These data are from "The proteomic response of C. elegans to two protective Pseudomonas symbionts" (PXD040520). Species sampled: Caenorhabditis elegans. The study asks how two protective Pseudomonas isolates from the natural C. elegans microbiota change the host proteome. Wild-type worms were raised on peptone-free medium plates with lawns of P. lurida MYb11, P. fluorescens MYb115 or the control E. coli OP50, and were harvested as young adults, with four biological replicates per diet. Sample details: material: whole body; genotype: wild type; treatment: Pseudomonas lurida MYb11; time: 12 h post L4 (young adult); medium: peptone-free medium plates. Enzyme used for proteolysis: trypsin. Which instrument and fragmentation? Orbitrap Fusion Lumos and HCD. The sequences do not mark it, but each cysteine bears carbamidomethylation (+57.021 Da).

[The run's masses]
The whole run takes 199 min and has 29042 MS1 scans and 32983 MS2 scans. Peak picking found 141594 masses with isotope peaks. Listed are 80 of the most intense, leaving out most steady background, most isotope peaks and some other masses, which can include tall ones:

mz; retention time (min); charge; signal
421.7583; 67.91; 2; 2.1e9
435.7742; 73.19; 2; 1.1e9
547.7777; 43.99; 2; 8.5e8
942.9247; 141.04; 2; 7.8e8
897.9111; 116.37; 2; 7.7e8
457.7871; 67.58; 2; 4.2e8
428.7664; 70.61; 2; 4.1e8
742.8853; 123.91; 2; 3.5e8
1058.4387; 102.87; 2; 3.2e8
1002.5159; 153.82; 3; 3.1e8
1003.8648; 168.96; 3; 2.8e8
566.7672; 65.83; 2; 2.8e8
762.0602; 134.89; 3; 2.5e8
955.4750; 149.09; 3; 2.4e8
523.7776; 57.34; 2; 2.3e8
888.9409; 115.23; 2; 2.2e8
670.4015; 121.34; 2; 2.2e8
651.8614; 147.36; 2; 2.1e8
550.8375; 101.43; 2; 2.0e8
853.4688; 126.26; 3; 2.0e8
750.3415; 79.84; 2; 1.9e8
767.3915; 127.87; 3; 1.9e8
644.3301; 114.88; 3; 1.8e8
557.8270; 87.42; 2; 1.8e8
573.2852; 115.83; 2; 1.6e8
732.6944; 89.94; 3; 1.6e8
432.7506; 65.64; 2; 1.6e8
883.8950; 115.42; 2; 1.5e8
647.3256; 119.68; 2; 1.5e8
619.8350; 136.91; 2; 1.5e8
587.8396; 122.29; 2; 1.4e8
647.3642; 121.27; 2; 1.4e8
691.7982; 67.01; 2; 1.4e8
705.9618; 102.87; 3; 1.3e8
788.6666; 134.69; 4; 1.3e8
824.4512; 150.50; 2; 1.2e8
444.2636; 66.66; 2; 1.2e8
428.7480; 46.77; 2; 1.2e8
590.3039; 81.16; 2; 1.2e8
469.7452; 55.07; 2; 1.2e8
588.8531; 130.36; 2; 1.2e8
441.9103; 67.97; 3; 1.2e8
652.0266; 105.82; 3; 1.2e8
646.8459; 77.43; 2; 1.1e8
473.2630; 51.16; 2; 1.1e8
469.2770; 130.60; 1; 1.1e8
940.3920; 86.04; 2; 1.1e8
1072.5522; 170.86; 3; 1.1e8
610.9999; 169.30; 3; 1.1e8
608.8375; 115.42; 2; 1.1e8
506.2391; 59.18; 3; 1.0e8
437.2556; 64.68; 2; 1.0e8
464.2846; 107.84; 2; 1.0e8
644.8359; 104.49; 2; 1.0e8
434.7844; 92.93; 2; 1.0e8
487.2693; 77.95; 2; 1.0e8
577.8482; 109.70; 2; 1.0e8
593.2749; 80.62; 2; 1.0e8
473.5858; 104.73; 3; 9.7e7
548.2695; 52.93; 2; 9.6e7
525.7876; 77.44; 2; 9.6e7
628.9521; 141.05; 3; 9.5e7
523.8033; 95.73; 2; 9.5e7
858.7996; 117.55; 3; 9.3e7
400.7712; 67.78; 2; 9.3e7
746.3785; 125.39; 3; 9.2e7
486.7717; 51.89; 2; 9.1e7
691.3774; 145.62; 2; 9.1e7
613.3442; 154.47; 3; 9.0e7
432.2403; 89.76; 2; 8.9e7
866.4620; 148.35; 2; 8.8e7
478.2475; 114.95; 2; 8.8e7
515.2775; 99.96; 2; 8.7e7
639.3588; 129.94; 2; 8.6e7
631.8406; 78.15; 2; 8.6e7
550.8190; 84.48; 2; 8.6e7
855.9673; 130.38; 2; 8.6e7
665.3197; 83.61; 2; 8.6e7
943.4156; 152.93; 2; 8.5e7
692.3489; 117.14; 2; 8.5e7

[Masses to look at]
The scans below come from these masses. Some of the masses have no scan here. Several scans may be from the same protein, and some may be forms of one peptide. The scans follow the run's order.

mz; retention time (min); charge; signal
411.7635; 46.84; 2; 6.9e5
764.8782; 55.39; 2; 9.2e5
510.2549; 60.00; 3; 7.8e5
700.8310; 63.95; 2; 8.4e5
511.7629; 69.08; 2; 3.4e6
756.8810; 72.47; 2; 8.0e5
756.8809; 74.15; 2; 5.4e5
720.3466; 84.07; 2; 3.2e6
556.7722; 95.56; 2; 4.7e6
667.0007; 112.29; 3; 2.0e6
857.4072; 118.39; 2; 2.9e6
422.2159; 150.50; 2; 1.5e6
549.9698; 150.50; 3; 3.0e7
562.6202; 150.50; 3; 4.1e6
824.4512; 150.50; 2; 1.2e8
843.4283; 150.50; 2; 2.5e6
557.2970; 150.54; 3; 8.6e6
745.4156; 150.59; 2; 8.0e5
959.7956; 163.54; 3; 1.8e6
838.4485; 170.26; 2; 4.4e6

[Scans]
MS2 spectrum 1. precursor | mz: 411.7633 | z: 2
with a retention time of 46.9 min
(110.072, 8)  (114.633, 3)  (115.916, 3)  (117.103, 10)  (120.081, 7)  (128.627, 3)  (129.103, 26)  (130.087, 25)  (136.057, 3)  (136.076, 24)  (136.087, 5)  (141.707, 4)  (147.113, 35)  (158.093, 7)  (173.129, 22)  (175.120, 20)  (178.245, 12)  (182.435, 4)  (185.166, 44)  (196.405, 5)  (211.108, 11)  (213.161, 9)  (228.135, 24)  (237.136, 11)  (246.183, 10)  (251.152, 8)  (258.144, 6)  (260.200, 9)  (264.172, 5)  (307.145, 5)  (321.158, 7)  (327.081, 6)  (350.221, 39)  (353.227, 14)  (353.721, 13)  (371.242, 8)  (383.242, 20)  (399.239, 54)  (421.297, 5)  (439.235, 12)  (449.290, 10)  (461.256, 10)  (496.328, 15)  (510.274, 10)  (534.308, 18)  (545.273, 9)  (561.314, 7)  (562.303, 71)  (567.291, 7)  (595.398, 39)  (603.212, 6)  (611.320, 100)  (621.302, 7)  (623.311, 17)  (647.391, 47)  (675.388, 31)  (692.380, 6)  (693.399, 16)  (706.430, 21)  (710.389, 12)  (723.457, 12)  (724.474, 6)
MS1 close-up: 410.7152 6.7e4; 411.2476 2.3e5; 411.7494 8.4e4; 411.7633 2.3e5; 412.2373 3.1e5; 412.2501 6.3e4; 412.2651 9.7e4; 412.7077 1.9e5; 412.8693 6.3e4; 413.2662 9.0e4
Proposed sequence: VQVLHVK
Confidence: secure
Source protein: Pre-mRNA-processing factor 19 (prp-19, Q10051)
Assigned peaks: 110.072 = imm H, 129.103 = y1-H2O, 130.087 = y1-NH3, 147.113 = y1, 211.108 = b2-NH3, 228.135 = b2, 246.183 = y2, 350.221 = int(VLH), 353.721 = y6-NH3++, 383.242 = y3, 449.290 = int(VLHV), 496.328 = y4, 595.398 = y5, 706.430 = y6-NH3, 723.457 = y6
Apparently also in the isolation window: LVTATYR (2+, m/z 412.24): 175.120 = y1, 213.161 = b2, 439.235 = y3, 510.274 = y4, 611.320 = y5, 710.389 = y6

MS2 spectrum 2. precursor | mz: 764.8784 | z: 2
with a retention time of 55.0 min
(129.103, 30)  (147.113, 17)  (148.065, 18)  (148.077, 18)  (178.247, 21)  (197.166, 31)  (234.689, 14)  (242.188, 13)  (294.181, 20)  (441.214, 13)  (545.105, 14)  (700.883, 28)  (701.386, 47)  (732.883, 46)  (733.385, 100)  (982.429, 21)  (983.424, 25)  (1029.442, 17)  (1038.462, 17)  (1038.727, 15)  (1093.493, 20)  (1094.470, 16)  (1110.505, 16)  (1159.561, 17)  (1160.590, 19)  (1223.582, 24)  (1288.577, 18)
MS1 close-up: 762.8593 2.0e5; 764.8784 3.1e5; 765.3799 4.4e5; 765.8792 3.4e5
Proposed sequence: KIIQNEGM[Oxidation]SAM[Oxidation]FK
Confidence: probable
Source protein: ADP/ATP translocase (ant-1.1, O45865)
Assigned peaks: 129.103 = y1-H2O, 147.113 = y1, 242.188 = b2, 294.181 = y2, 441.214 = y3, 732.883 = prec-CH4SO++, 982.429 = y9-CH4SO, 983.424 = y9-CH4SO isotope

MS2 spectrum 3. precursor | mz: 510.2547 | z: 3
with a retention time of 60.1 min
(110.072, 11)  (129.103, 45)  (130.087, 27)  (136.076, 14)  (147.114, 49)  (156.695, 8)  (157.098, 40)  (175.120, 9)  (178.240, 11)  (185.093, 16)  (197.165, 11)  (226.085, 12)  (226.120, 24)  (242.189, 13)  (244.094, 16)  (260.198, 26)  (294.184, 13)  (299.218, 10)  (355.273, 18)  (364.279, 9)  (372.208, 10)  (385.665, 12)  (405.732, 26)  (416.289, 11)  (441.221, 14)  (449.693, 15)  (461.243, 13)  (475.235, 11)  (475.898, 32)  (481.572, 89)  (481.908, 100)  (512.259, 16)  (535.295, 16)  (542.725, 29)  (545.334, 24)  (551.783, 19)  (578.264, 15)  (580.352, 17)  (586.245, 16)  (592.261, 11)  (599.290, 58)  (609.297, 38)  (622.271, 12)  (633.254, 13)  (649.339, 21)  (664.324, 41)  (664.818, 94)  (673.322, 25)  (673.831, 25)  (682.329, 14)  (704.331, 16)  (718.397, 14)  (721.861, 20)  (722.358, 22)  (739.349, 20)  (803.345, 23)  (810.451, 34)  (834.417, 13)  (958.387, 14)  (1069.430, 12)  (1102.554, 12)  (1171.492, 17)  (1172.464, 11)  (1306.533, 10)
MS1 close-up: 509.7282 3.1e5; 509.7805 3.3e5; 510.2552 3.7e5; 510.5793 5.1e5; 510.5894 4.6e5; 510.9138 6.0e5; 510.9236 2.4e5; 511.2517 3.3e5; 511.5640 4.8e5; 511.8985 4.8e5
Same neutral mass as scan 2, at another charge, but 5 min later. The peaks in common include scan 2's b2, y1, y2 and y3.
Proposed sequence: KIIQNEGM[Oxidation]SAM[Oxidation]FK
Confidence: secure
Source protein: ADP/ATP translocase (ant-1.1, O45865)
Assigned peaks: 129.103 = y1-H2O, 130.087 = y1-NH3, 147.114 = y1, 242.189 = b2, 294.184 = y2, 355.273 = b3, 441.221 = y3, 512.259 = y4, 535.295 = y5-CH4SO, 580.352 = b5-NH3, 599.290 = y5, 609.297 = b11-H2O++, 682.329 = y6-CH4SO, 739.349 = y7-CH4SO, 803.345 = y7

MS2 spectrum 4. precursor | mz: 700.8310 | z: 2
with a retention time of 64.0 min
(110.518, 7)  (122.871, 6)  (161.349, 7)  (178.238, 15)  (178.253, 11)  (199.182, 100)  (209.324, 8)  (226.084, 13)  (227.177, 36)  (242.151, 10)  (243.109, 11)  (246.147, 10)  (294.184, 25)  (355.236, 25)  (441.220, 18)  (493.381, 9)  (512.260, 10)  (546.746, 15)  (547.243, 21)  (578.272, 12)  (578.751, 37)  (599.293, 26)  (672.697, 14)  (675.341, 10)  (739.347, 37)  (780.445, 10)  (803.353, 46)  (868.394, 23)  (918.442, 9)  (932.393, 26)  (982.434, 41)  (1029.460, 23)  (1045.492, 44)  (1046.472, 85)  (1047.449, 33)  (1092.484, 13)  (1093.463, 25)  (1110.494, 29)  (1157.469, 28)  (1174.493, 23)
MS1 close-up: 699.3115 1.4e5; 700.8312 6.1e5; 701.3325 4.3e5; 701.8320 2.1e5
Relative to scan 3, the neutral mass is about 128.09 Da lighter. The peaks in common include scan 3's y2, y3, y4, y5 and y7. Shifted by that mass: scan 3's b3 to 227.177 (b2 here).
Proposed sequence: IIQNEGM[Oxidation]SAM[Oxidation]FK
Confidence: secure
Source protein: ADP/ATP translocase (ant-1.1, O45865)
Assigned peaks: 199.182 = a2, 227.177 = b2, 242.151 = int(IQ), 243.109 = int(QN), 294.184 = y2, 355.236 = b3, 441.220 = y3, 512.260 = y4, 578.751 = y10-H2O++, 599.293 = y5, 739.347 = y7-CH4SO, 803.353 = y7, 868.394 = y8-CH4SO, 932.393 = y8, 982.434 = y9-CH4SO, 1110.494 = y10-CH4SO, 1157.469 = y10-NH3, 1174.493 = y10

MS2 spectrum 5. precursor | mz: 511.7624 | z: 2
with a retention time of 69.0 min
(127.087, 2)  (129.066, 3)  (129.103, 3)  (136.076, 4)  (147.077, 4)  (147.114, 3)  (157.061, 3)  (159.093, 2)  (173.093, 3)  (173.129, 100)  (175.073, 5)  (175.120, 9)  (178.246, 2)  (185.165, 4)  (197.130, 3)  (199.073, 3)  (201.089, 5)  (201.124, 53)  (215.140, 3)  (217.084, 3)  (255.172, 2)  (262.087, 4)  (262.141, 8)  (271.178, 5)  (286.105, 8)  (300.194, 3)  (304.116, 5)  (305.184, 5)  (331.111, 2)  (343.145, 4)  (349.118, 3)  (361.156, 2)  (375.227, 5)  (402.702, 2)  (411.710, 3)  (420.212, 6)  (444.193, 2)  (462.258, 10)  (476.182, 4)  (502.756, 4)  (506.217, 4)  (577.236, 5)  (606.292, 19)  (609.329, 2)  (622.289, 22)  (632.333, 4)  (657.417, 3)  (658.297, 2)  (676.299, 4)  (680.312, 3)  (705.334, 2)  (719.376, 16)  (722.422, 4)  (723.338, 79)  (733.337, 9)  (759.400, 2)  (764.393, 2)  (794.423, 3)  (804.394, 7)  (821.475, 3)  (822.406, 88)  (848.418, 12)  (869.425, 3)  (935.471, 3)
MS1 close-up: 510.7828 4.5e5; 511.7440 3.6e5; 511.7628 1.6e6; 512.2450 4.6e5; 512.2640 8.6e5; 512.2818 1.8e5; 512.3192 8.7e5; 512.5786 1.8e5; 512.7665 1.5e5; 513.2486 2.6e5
Proposed sequence: SLVTCSLDK
Confidence: secure
Source protein: Pre-mRNA-processing factor 19 (prp-19, Q10051)
Assigned peaks: 129.103 = y1-H2O, 147.114 = y1, 173.129 = a2, 201.124 = b2, 262.087 = int(TC), 262.141 = y2, 300.194 = b3, 331.111 = int(TCS-H2O), 343.145 = int(VTC-H2O), 349.118 = int(TCS), 361.156 = int(VTC), 375.227 = y3, 402.702 = y7-H2O++, 411.710 = y7++, 462.258 = y4, 476.182 = int(CSLD), 502.756 = prec-H2O++, 622.289 = y5, 705.334 = y6-H2O, 723.338 = y6, 804.394 = y7-H2O, 822.406 = y7

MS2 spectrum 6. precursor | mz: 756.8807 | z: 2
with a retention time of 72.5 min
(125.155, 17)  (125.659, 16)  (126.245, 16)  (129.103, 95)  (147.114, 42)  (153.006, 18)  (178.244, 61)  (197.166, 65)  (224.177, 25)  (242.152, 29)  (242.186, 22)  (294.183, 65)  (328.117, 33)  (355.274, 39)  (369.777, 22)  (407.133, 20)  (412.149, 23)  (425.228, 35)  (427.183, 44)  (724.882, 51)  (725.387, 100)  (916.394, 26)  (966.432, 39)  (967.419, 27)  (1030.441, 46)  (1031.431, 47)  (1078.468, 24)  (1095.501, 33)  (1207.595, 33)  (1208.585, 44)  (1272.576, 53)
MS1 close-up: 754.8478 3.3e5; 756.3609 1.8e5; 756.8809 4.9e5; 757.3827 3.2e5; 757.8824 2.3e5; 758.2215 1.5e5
Against scan 2, the neutral mass is about 16.00 Da lighter. The peaks in common include scan 2's b2, y1 and y2. Moved by the same mass: scan 2's y3 to 425.228.
Proposed sequence: KIIQNEGM[Oxidation]SAMFK
Confidence: probable
Source protein: ADP/ATP translocase (ant-1.1, O45865)
Assigned peaks: 129.103 = y1-H2O, 147.114 = y1, 224.177 = b2-H2O, 242.186 = b2, 294.183 = y2, 355.274 = b3, 425.228 = y3, 724.882 = prec-CH4SO++, 916.394 = y8, 1030.441 = y9

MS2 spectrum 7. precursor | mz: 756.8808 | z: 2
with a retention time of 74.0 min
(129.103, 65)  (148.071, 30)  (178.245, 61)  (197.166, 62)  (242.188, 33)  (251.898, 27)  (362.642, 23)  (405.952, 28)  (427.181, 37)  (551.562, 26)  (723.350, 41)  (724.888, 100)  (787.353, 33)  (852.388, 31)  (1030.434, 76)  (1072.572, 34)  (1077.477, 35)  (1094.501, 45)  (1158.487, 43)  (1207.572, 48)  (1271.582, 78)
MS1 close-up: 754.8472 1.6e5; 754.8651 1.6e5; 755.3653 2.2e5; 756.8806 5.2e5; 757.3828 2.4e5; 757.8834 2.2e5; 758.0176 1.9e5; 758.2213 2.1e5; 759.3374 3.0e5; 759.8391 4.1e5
Proposed sequence: KIIQNEGMSAM[Oxidation]FK
Confidence: uncertain
Lower-ranked matches: KIIQNEGM[Oxidation]SAMFK (outside chance)
Too few site-determining ions to place the modification firmly.
Source protein: ADP/ATP translocase (ant-1.1, O45865)
Assigned peaks (top candidate): 129.103 = y1-H2O, 242.188 = b2, 723.350 = y7-CH4SO, 724.888 = prec-CH4SO++, 787.353 = y7, 1030.434 = y9, 1094.501 = y10-CH4SO, 1158.487 = y10, 1271.582 = y11

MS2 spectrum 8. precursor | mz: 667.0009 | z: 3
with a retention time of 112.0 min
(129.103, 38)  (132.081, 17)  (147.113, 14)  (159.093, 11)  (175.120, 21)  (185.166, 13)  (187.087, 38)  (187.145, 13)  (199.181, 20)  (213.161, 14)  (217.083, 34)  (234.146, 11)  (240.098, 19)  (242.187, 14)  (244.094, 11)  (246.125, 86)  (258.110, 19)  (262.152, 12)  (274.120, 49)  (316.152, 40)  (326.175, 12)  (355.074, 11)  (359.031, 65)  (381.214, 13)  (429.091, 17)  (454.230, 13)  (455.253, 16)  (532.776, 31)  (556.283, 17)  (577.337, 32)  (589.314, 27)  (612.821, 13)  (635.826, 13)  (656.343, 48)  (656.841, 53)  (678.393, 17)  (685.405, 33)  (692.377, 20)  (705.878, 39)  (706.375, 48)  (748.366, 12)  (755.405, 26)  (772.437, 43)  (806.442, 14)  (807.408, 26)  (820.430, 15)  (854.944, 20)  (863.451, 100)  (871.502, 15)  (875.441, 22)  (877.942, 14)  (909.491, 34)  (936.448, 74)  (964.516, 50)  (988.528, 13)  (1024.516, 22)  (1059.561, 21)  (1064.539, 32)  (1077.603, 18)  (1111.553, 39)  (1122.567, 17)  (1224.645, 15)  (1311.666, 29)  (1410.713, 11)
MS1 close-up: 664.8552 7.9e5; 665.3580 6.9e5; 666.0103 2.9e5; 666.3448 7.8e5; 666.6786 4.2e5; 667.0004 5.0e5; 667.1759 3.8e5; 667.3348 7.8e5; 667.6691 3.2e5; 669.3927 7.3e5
Proposed sequence: SWSEVVSLSDHSGPVTGVR
Confidence: secure
Source protein: Pre-mRNA-processing factor 19 (prp-19, Q10051)
Assigned peaks: 159.093 = imm W, 175.120 = y1, 246.125 = a2, 274.120 = b2, 316.152 = int(SEV), 455.253 = y9++, 556.283 = y11++, 612.821 = y12++, 656.343 = y13++, 656.841 = y13++ isotope, 685.405 = y7, 705.878 = y14++, 706.375 = y14++ isotope, 755.405 = y15++, 772.437 = y8, 854.944 = y17-NH3++, 863.451 = y17++, 909.491 = y9, 1024.516 = y10, 1111.553 = y11, 1224.645 = y12, 1311.666 = y13, 1410.713 = y14

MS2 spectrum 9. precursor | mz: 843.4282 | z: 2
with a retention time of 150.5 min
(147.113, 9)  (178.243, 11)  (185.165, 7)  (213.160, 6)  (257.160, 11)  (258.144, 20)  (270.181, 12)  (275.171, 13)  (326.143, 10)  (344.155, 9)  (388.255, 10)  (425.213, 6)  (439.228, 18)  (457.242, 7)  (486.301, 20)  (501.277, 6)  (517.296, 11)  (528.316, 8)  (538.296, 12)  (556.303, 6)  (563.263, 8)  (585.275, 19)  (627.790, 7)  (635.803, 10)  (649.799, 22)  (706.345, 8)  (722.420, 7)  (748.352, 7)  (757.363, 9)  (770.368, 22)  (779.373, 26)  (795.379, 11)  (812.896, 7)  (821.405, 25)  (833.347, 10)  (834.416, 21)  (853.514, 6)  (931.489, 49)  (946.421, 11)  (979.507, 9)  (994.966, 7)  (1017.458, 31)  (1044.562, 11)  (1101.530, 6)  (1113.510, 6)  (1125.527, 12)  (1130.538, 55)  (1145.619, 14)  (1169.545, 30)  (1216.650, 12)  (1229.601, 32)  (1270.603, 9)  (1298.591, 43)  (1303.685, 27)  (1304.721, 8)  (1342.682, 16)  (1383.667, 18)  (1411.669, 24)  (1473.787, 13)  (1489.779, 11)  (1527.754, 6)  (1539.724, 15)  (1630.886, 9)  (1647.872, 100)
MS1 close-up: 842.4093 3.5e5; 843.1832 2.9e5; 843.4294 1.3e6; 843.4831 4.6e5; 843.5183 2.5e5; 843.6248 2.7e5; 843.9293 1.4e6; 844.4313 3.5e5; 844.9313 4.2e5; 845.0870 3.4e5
Proposed sequence: GTGGALVLAIYDEIQK with a potassium ion in place of a proton (+37.956 Da); the site is not settled
Confidence: probable
Source protein: ADP/ATP translocase (ant-1.1, O45865)
Assigned peaks: 147.113 = y1, 185.165 = int(LV-CO), 213.160 = int(LV), 257.160 = y2-H2O, 258.144 = y2-NH3, 275.171 = y2, 326.143 = b5-H2O, 344.155 = b5, 388.255 = y3, 439.228 = b6-H2O, 457.242 = b6, 517.296 = y4, 538.296 = b7-H2O, 556.303 = b7, 722.420 = b9-H2O, 833.347 = y6, 834.416 = prec-H2O++, 853.514 = b10, 946.421 = y7, 1017.458 = y8, 1113.510 = y9-NH3, 1130.538 = y9, 1169.545 = b12, 1229.601 = y10, 1270.603 = a13, 1298.591 = b13, 1342.682 = y11, 1411.669 = b14, 1527.754 = y14, 1539.724 = b15

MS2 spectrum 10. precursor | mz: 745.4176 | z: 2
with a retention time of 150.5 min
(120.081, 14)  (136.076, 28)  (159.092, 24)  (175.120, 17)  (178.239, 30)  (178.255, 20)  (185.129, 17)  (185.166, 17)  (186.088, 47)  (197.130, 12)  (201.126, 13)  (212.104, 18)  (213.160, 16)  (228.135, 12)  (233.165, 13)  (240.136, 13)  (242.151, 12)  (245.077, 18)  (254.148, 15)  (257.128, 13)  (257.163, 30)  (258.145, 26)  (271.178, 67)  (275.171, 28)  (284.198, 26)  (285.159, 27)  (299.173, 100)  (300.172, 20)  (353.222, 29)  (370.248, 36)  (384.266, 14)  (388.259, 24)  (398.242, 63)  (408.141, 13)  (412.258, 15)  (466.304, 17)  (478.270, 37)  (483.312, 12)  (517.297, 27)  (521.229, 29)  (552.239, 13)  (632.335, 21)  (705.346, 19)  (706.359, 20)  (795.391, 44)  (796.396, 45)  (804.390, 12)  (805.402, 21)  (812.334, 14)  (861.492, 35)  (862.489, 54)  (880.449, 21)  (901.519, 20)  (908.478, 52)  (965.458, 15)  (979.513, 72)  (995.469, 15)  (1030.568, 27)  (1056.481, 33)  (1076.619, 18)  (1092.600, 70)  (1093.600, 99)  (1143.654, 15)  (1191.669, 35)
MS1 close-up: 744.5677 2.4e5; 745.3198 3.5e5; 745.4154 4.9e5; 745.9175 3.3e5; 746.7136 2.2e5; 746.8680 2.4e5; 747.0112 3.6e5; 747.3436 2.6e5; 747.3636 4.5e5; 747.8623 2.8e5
Relative to scan 9, this peptide measures about 196.02 Da lighter. Shared peaks include that scan's y2, y3 and y4.
Proposed sequence: GGALVLAIYDEIQK
Confidence: secure
Source protein: ADP/ATP translocase (ant-1.1, O45865)
Assigned peaks: 136.076 = imm Y, 186.088 = b3, 242.151 = int(GAL), 257.163 = y2-H2O, 258.145 = y2-NH3, 271.178 = a4, 275.171 = y2, 284.198 = int(ALV), 299.173 = b4, 370.248 = y3-H2O, 388.259 = y3, 398.242 = b5, 408.141 = int(YDE), 517.297 = y4, 521.229 = int(IYDE), 632.335 = y5, 795.391 = y6, 796.396 = y6 isotope, 908.478 = y7, 979.513 = y8, 1092.600 = y9, 1191.669 = y10

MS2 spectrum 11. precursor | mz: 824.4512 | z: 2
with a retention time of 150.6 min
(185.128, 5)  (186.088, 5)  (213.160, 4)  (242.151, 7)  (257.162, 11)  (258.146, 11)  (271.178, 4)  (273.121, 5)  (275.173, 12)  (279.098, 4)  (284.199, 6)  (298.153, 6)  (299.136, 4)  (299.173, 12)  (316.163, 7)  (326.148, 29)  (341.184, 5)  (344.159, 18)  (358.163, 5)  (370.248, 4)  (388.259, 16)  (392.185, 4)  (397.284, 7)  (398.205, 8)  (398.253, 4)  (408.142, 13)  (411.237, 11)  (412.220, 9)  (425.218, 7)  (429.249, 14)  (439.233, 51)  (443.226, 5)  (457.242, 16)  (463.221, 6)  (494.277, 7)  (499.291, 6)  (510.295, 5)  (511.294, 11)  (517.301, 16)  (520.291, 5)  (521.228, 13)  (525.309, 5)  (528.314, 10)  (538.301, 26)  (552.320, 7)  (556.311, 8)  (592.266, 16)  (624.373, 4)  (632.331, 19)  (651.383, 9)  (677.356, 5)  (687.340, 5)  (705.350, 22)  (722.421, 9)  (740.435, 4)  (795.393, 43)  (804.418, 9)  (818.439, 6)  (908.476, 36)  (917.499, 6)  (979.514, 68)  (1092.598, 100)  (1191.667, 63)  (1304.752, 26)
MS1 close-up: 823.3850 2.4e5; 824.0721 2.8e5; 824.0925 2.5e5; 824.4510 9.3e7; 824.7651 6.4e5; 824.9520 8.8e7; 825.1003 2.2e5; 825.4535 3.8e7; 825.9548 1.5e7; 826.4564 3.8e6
Against scan 9, this peptide measures about 37.95 Da lighter. The peaks in common include that scan's b5, b6, b7, y2, y3 and y4. Moved by the same mass: scan 9's y6 to 795.393, y7 to 908.476, y8 to 979.514, y9 to 1092.598, y10 to 1191.667.
Proposed sequence: GTGGALVLAIYDEIQK
Confidence: secure
Source protein: ADP/ATP translocase (ant-1.1, O45865)
Assigned peaks: 185.128 = int(AL), 186.088 = int(GGA), 213.160 = int(LV), 242.151 = int(IQ), 257.162 = y2-H2O, 258.146 = y2-NH3, 273.121 = b4, 275.173 = y2, 279.098 = int(YD), 284.199 = int(ALV), 299.173 = int(GGAL), 316.163 = a5, 326.148 = b5-H2O, 344.159 = b5, 358.163 = int(DEI), 370.248 = y3-H2O, 388.259 = y3, 392.185 = int(IYD), 397.284 = int(ALVL), 408.142 = int(YDE), 429.249 = a6, 439.233 = b6-H2O, 457.242 = b6, 463.221 = int(AIYD), 499.291 = y4-H2O, 517.301 = y4, 521.228 = int(IYDE), 528.314 = a7, 538.301 = b7-H2O, 556.311 = b7, 632.331 = y5, 651.383 = b8-H2O, 722.421 = b9-H2O, 740.435 = b9, 795.393 = y6, 908.476 = y7, 979.514 = y8, 1092.598 = y9, 1191.667 = y10, 1304.752 = y11

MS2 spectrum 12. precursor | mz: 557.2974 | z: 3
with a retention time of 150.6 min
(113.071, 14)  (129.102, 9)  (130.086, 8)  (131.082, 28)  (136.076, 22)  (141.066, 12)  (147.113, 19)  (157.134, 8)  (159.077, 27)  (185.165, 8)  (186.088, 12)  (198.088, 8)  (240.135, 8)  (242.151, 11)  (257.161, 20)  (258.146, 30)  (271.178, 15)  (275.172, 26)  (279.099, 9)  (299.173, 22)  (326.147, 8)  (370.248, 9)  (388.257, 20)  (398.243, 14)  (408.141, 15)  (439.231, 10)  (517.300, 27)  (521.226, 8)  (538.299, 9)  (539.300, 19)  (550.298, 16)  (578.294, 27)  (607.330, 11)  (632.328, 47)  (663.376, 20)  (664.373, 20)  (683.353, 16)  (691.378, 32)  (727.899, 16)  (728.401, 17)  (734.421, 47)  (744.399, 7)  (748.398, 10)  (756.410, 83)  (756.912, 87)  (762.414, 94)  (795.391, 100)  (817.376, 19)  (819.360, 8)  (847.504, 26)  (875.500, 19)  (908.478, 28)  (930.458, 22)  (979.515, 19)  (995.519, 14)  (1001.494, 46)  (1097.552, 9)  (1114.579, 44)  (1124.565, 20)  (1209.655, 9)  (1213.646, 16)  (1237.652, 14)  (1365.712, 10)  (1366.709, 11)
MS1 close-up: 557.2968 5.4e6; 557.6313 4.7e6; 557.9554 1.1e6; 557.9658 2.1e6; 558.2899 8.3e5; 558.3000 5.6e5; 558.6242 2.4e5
Proposed sequence: not identified

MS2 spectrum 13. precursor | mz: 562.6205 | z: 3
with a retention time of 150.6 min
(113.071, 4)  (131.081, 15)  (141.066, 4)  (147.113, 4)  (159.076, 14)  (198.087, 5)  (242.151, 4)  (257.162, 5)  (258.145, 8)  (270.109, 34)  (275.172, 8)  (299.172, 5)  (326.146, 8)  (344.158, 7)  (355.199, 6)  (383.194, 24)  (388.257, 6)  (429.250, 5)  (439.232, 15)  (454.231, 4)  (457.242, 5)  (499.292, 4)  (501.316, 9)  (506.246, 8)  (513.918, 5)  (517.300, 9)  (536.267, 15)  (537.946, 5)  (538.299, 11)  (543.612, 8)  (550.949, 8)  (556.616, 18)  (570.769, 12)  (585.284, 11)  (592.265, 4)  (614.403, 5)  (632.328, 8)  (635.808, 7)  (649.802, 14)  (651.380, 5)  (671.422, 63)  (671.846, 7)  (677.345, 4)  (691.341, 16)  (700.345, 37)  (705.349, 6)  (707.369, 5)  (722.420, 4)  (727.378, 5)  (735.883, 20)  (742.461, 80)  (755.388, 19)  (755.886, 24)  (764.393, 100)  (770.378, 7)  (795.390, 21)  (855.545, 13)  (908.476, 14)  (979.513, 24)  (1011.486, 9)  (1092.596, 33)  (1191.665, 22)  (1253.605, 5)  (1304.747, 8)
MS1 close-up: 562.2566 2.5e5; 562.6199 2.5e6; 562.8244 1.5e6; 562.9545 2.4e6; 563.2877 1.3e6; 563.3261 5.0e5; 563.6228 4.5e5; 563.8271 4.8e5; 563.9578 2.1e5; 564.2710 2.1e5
Same neutral mass and time as scan 9, whose b5, b6, y2, y3 and y4 recur. So this is probably the same peptide, although on its own this scan gives no match.
Proposed sequence: no confident match

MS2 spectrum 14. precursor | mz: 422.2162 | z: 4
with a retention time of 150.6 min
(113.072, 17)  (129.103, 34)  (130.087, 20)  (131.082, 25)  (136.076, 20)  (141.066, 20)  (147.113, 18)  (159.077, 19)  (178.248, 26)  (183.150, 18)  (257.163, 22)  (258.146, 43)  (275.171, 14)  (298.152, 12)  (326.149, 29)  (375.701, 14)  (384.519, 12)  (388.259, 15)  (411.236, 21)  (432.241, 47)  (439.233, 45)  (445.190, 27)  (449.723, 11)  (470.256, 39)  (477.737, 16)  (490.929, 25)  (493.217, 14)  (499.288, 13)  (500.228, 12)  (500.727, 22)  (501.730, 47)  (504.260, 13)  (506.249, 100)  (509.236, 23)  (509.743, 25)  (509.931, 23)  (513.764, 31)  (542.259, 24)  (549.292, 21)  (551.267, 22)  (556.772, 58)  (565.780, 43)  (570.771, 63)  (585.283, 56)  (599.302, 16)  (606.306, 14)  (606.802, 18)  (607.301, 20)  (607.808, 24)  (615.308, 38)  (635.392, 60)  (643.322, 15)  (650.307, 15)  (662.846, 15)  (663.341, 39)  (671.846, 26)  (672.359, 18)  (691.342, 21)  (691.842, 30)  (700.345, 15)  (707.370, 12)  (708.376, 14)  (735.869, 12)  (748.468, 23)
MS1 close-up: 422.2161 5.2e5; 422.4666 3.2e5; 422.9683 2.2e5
The same neutral mass as scan 9, at another charge and at about the same time. A modification may sit on another residue here, which would move the fragments between the two sites. Shared peaks include scan 9's y1, y2 and y3.
Proposed sequence: GTGGALVLAIYDEIQK and a calcium ion in place of two protons (+37.947 Da), position not fixed by the fragments
Confidence: probable
Source protein: ADP/ATP translocase (ant-1.1, O45865)
Assigned peaks: 129.103 = y1-H2O, 130.087 = y1-NH3, 131.082 = a2, 136.076 = imm Y, 141.066 = b2-H2O, 147.113 = y1, 159.077 = b2, 257.163 = y2-H2O, 258.146 = y2-NH3, 275.171 = y2, 326.149 = b5-H2O, 388.259 = y3, 439.233 = b6-H2O, 499.288 = y4-H2O, 500.228 = y8-H2O++, 500.727 = y8-NH3++, 509.236 = y8++, 509.743 = y8++ isotope, 556.772 = y9-H2O++, 565.780 = y9++, 606.306 = y10-H2O++, 606.802 = y10-NH3++, 607.301 = y10-NH3++ isotope, 607.808 = y10-NH3++ 2nd isotope, 615.308 = y10++, 662.846 = y11-H2O++, 663.341 = y11-NH3++, 671.846 = y11++, 707.370 = y12++, 735.869 = y13++

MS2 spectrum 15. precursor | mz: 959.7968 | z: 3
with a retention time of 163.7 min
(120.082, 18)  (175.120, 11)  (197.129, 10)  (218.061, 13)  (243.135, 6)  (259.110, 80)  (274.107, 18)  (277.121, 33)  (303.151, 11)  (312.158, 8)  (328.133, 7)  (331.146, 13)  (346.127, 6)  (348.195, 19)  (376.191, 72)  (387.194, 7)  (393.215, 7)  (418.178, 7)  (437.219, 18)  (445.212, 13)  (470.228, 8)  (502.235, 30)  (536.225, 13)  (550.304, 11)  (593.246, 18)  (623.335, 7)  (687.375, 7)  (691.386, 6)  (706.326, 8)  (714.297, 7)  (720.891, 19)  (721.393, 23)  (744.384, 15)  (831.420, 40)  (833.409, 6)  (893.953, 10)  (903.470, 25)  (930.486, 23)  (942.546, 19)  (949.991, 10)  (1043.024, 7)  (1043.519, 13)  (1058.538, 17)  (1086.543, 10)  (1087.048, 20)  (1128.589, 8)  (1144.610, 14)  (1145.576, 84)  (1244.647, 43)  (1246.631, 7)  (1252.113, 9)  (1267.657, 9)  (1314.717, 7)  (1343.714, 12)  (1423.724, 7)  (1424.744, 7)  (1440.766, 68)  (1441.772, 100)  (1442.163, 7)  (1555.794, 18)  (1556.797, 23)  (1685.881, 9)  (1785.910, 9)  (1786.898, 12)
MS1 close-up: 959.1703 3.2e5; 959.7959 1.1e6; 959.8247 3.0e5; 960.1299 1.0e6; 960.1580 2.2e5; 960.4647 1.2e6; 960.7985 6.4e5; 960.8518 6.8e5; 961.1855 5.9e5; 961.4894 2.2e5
Proposed sequence: [Acetyl]-SFVCGISGELTEDPVVSQVSGHIFDR
Confidence: secure
Source protein: Pre-mRNA-processing factor 19 (prp-19, Q10051)
Assigned peaks: 120.082 = imm F, 175.120 = y1, 197.129 = int(PV), 218.061 = int(CG), 243.135 = int(EL), 259.110 = b2-H2O, 274.107 = int(SGE), 277.121 = b2, 312.158 = int(DPV), 331.146 = int(CGI), 346.127 = int(TED), 348.195 = a3, 376.191 = b3, 387.194 = int(ISGE), 418.178 = int(CGIS), 437.219 = y3, 536.225 = b4, 550.304 = y4, 593.246 = b5, 706.326 = b6, 720.891 = y13++, 721.393 = y13++ isotope, 744.384 = y6, 831.420 = y7, 930.486 = y8, 949.991 = y17++, 1043.024 = y19++, 1043.519 = y19++ isotope, 1058.538 = y9, 1086.543 = y20++, 1087.048 = y20++ isotope, 1145.576 = y10, 1244.647 = y11, 1343.714 = y12, 1423.724 = y13-NH3, 1440.766 = y13, 1441.772 = y13 isotope, 1555.794 = y14, 1556.797 = y14 isotope, 1785.910 = y16, 1786.898 = y16 isotope

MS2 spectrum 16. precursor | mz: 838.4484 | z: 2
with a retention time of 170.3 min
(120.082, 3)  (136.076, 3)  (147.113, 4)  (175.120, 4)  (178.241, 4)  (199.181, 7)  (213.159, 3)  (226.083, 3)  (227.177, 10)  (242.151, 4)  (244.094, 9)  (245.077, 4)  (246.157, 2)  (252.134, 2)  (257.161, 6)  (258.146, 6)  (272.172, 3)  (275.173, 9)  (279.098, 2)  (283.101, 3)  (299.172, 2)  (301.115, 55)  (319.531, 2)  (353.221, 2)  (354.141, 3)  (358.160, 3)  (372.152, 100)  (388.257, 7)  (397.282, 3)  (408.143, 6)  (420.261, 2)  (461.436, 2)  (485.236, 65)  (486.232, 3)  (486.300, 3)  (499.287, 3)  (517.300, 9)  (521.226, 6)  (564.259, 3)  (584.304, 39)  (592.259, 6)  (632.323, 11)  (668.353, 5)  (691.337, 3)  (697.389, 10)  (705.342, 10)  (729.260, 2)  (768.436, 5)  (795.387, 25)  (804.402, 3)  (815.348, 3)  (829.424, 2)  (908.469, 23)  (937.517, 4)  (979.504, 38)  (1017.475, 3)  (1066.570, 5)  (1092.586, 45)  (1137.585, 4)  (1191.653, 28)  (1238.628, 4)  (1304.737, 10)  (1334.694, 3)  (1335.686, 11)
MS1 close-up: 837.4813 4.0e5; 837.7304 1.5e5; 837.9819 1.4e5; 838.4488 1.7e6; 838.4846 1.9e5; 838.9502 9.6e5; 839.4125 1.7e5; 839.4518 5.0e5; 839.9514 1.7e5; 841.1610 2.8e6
Compared with scan 11, the neutral mass is about 27.99 Da heavier. Shared peaks include scan 11's y4, y5, y6, y7, y8, y9, y10 and y11. Shifted by that mass: scan 11's b4 to 301.115, b5 to 372.152, b6 to 485.236, b7 to 584.304, b9 to 768.436.
Proposed sequence: [Formyl]-GTGGALVLAIYDEIQK
Confidence: probable
Source protein: ADP/ATP translocase (ant-1.1, O45865)
Assigned peaks: 136.076 = imm Y, 147.113 = y1, 213.159 = int(LV), 226.083 = b3-H2O, 242.151 = int(IQ), 244.094 = b3, 245.077 = int(DE), 257.161 = y2-H2O, 258.146 = y2-NH3, 275.173 = y2, 279.098 = int(YD), 283.101 = b4-H2O, 299.172 = int(GGAL), 301.115 = b4, 354.141 = b5-H2O, 358.160 = int(DEI), 372.152 = b5, 388.257 = y3, 397.282 = int(ALVL), 408.143 = int(YDE), 485.236 = b6, 499.287 = y4-H2O, 517.300 = y4, 521.226 = int(IYDE), 584.304 = b7, 632.323 = y5, 697.389 = b8, 768.436 = b9, 795.387 = y6, 908.469 = y7, 979.504 = y8, 1092.586 = y9, 1191.653 = y10, 1304.737 = y11

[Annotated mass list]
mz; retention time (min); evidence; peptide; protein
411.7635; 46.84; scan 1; VQVLHVK; prp-19
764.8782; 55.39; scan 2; KIIQNEGM[Oxidation]SAM[Oxidation]FK; ant-1.1
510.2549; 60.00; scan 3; KIIQNEGM[Oxidation]SAM[Oxidation]FK; ant-1.1
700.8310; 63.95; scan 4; IIQNEGM[Oxidation]SAM[Oxidation]FK; ant-1.1
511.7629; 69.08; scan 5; SLVTCSLDK; prp-19
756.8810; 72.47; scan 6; KIIQNEGM[Oxidation]SAMFK; ant-1.1
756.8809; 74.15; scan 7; KIIQNEGMSAM[Oxidation]FK (site uncertain); ant-1.1
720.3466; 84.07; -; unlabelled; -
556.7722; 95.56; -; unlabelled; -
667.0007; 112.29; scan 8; SWSEVVSLSDHSGPVTGVR; prp-19
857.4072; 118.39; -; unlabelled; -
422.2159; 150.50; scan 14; GTGGALVLAIYDEIQK with a calcium ion in place of two protons (+37.947 Da); the site is not settled; ant-1.1
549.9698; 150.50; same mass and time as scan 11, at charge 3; GTGGALVLAIYDEIQK; ant-1.1
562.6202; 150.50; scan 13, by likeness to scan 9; GTGGALVLAIYDEIQK and a potassium ion in place of a proton (+37.956 Da), position not fixed by the fragments; ant-1.1
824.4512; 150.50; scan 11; GTGGALVLAIYDEIQK; ant-1.1
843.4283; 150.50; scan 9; GTGGALVLAIYDEIQK, carrying a potassium ion in place of a proton (+37.956 Da) at an undetermined site; ant-1.1
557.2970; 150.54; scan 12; unlabelled; -
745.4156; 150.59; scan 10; GGALVLAIYDEIQK; ant-1.1
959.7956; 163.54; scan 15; [Acetyl]-SFVCGISGELTEDPVVSQVSGHIFDR; prp-19
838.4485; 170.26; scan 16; [Formyl]-GTGGALVLAIYDEIQK; ant-1.1

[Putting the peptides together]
- Scans 1, 5, 8 and 15: 4 peptides of Pre-mRNA-processing factor 19 (prp-19, Q10051). These scans cover residues 2-27, 445-470 and 477-485 of its 492 residues.
- Scans 2, 3, 4, 6, 7, 9, 10, 11, 14 and 16: 4 peptides of ADP/ATP translocase (ant-1.1, O45865). These scans cover residues 262-274 and 283-298 of its 300 residues.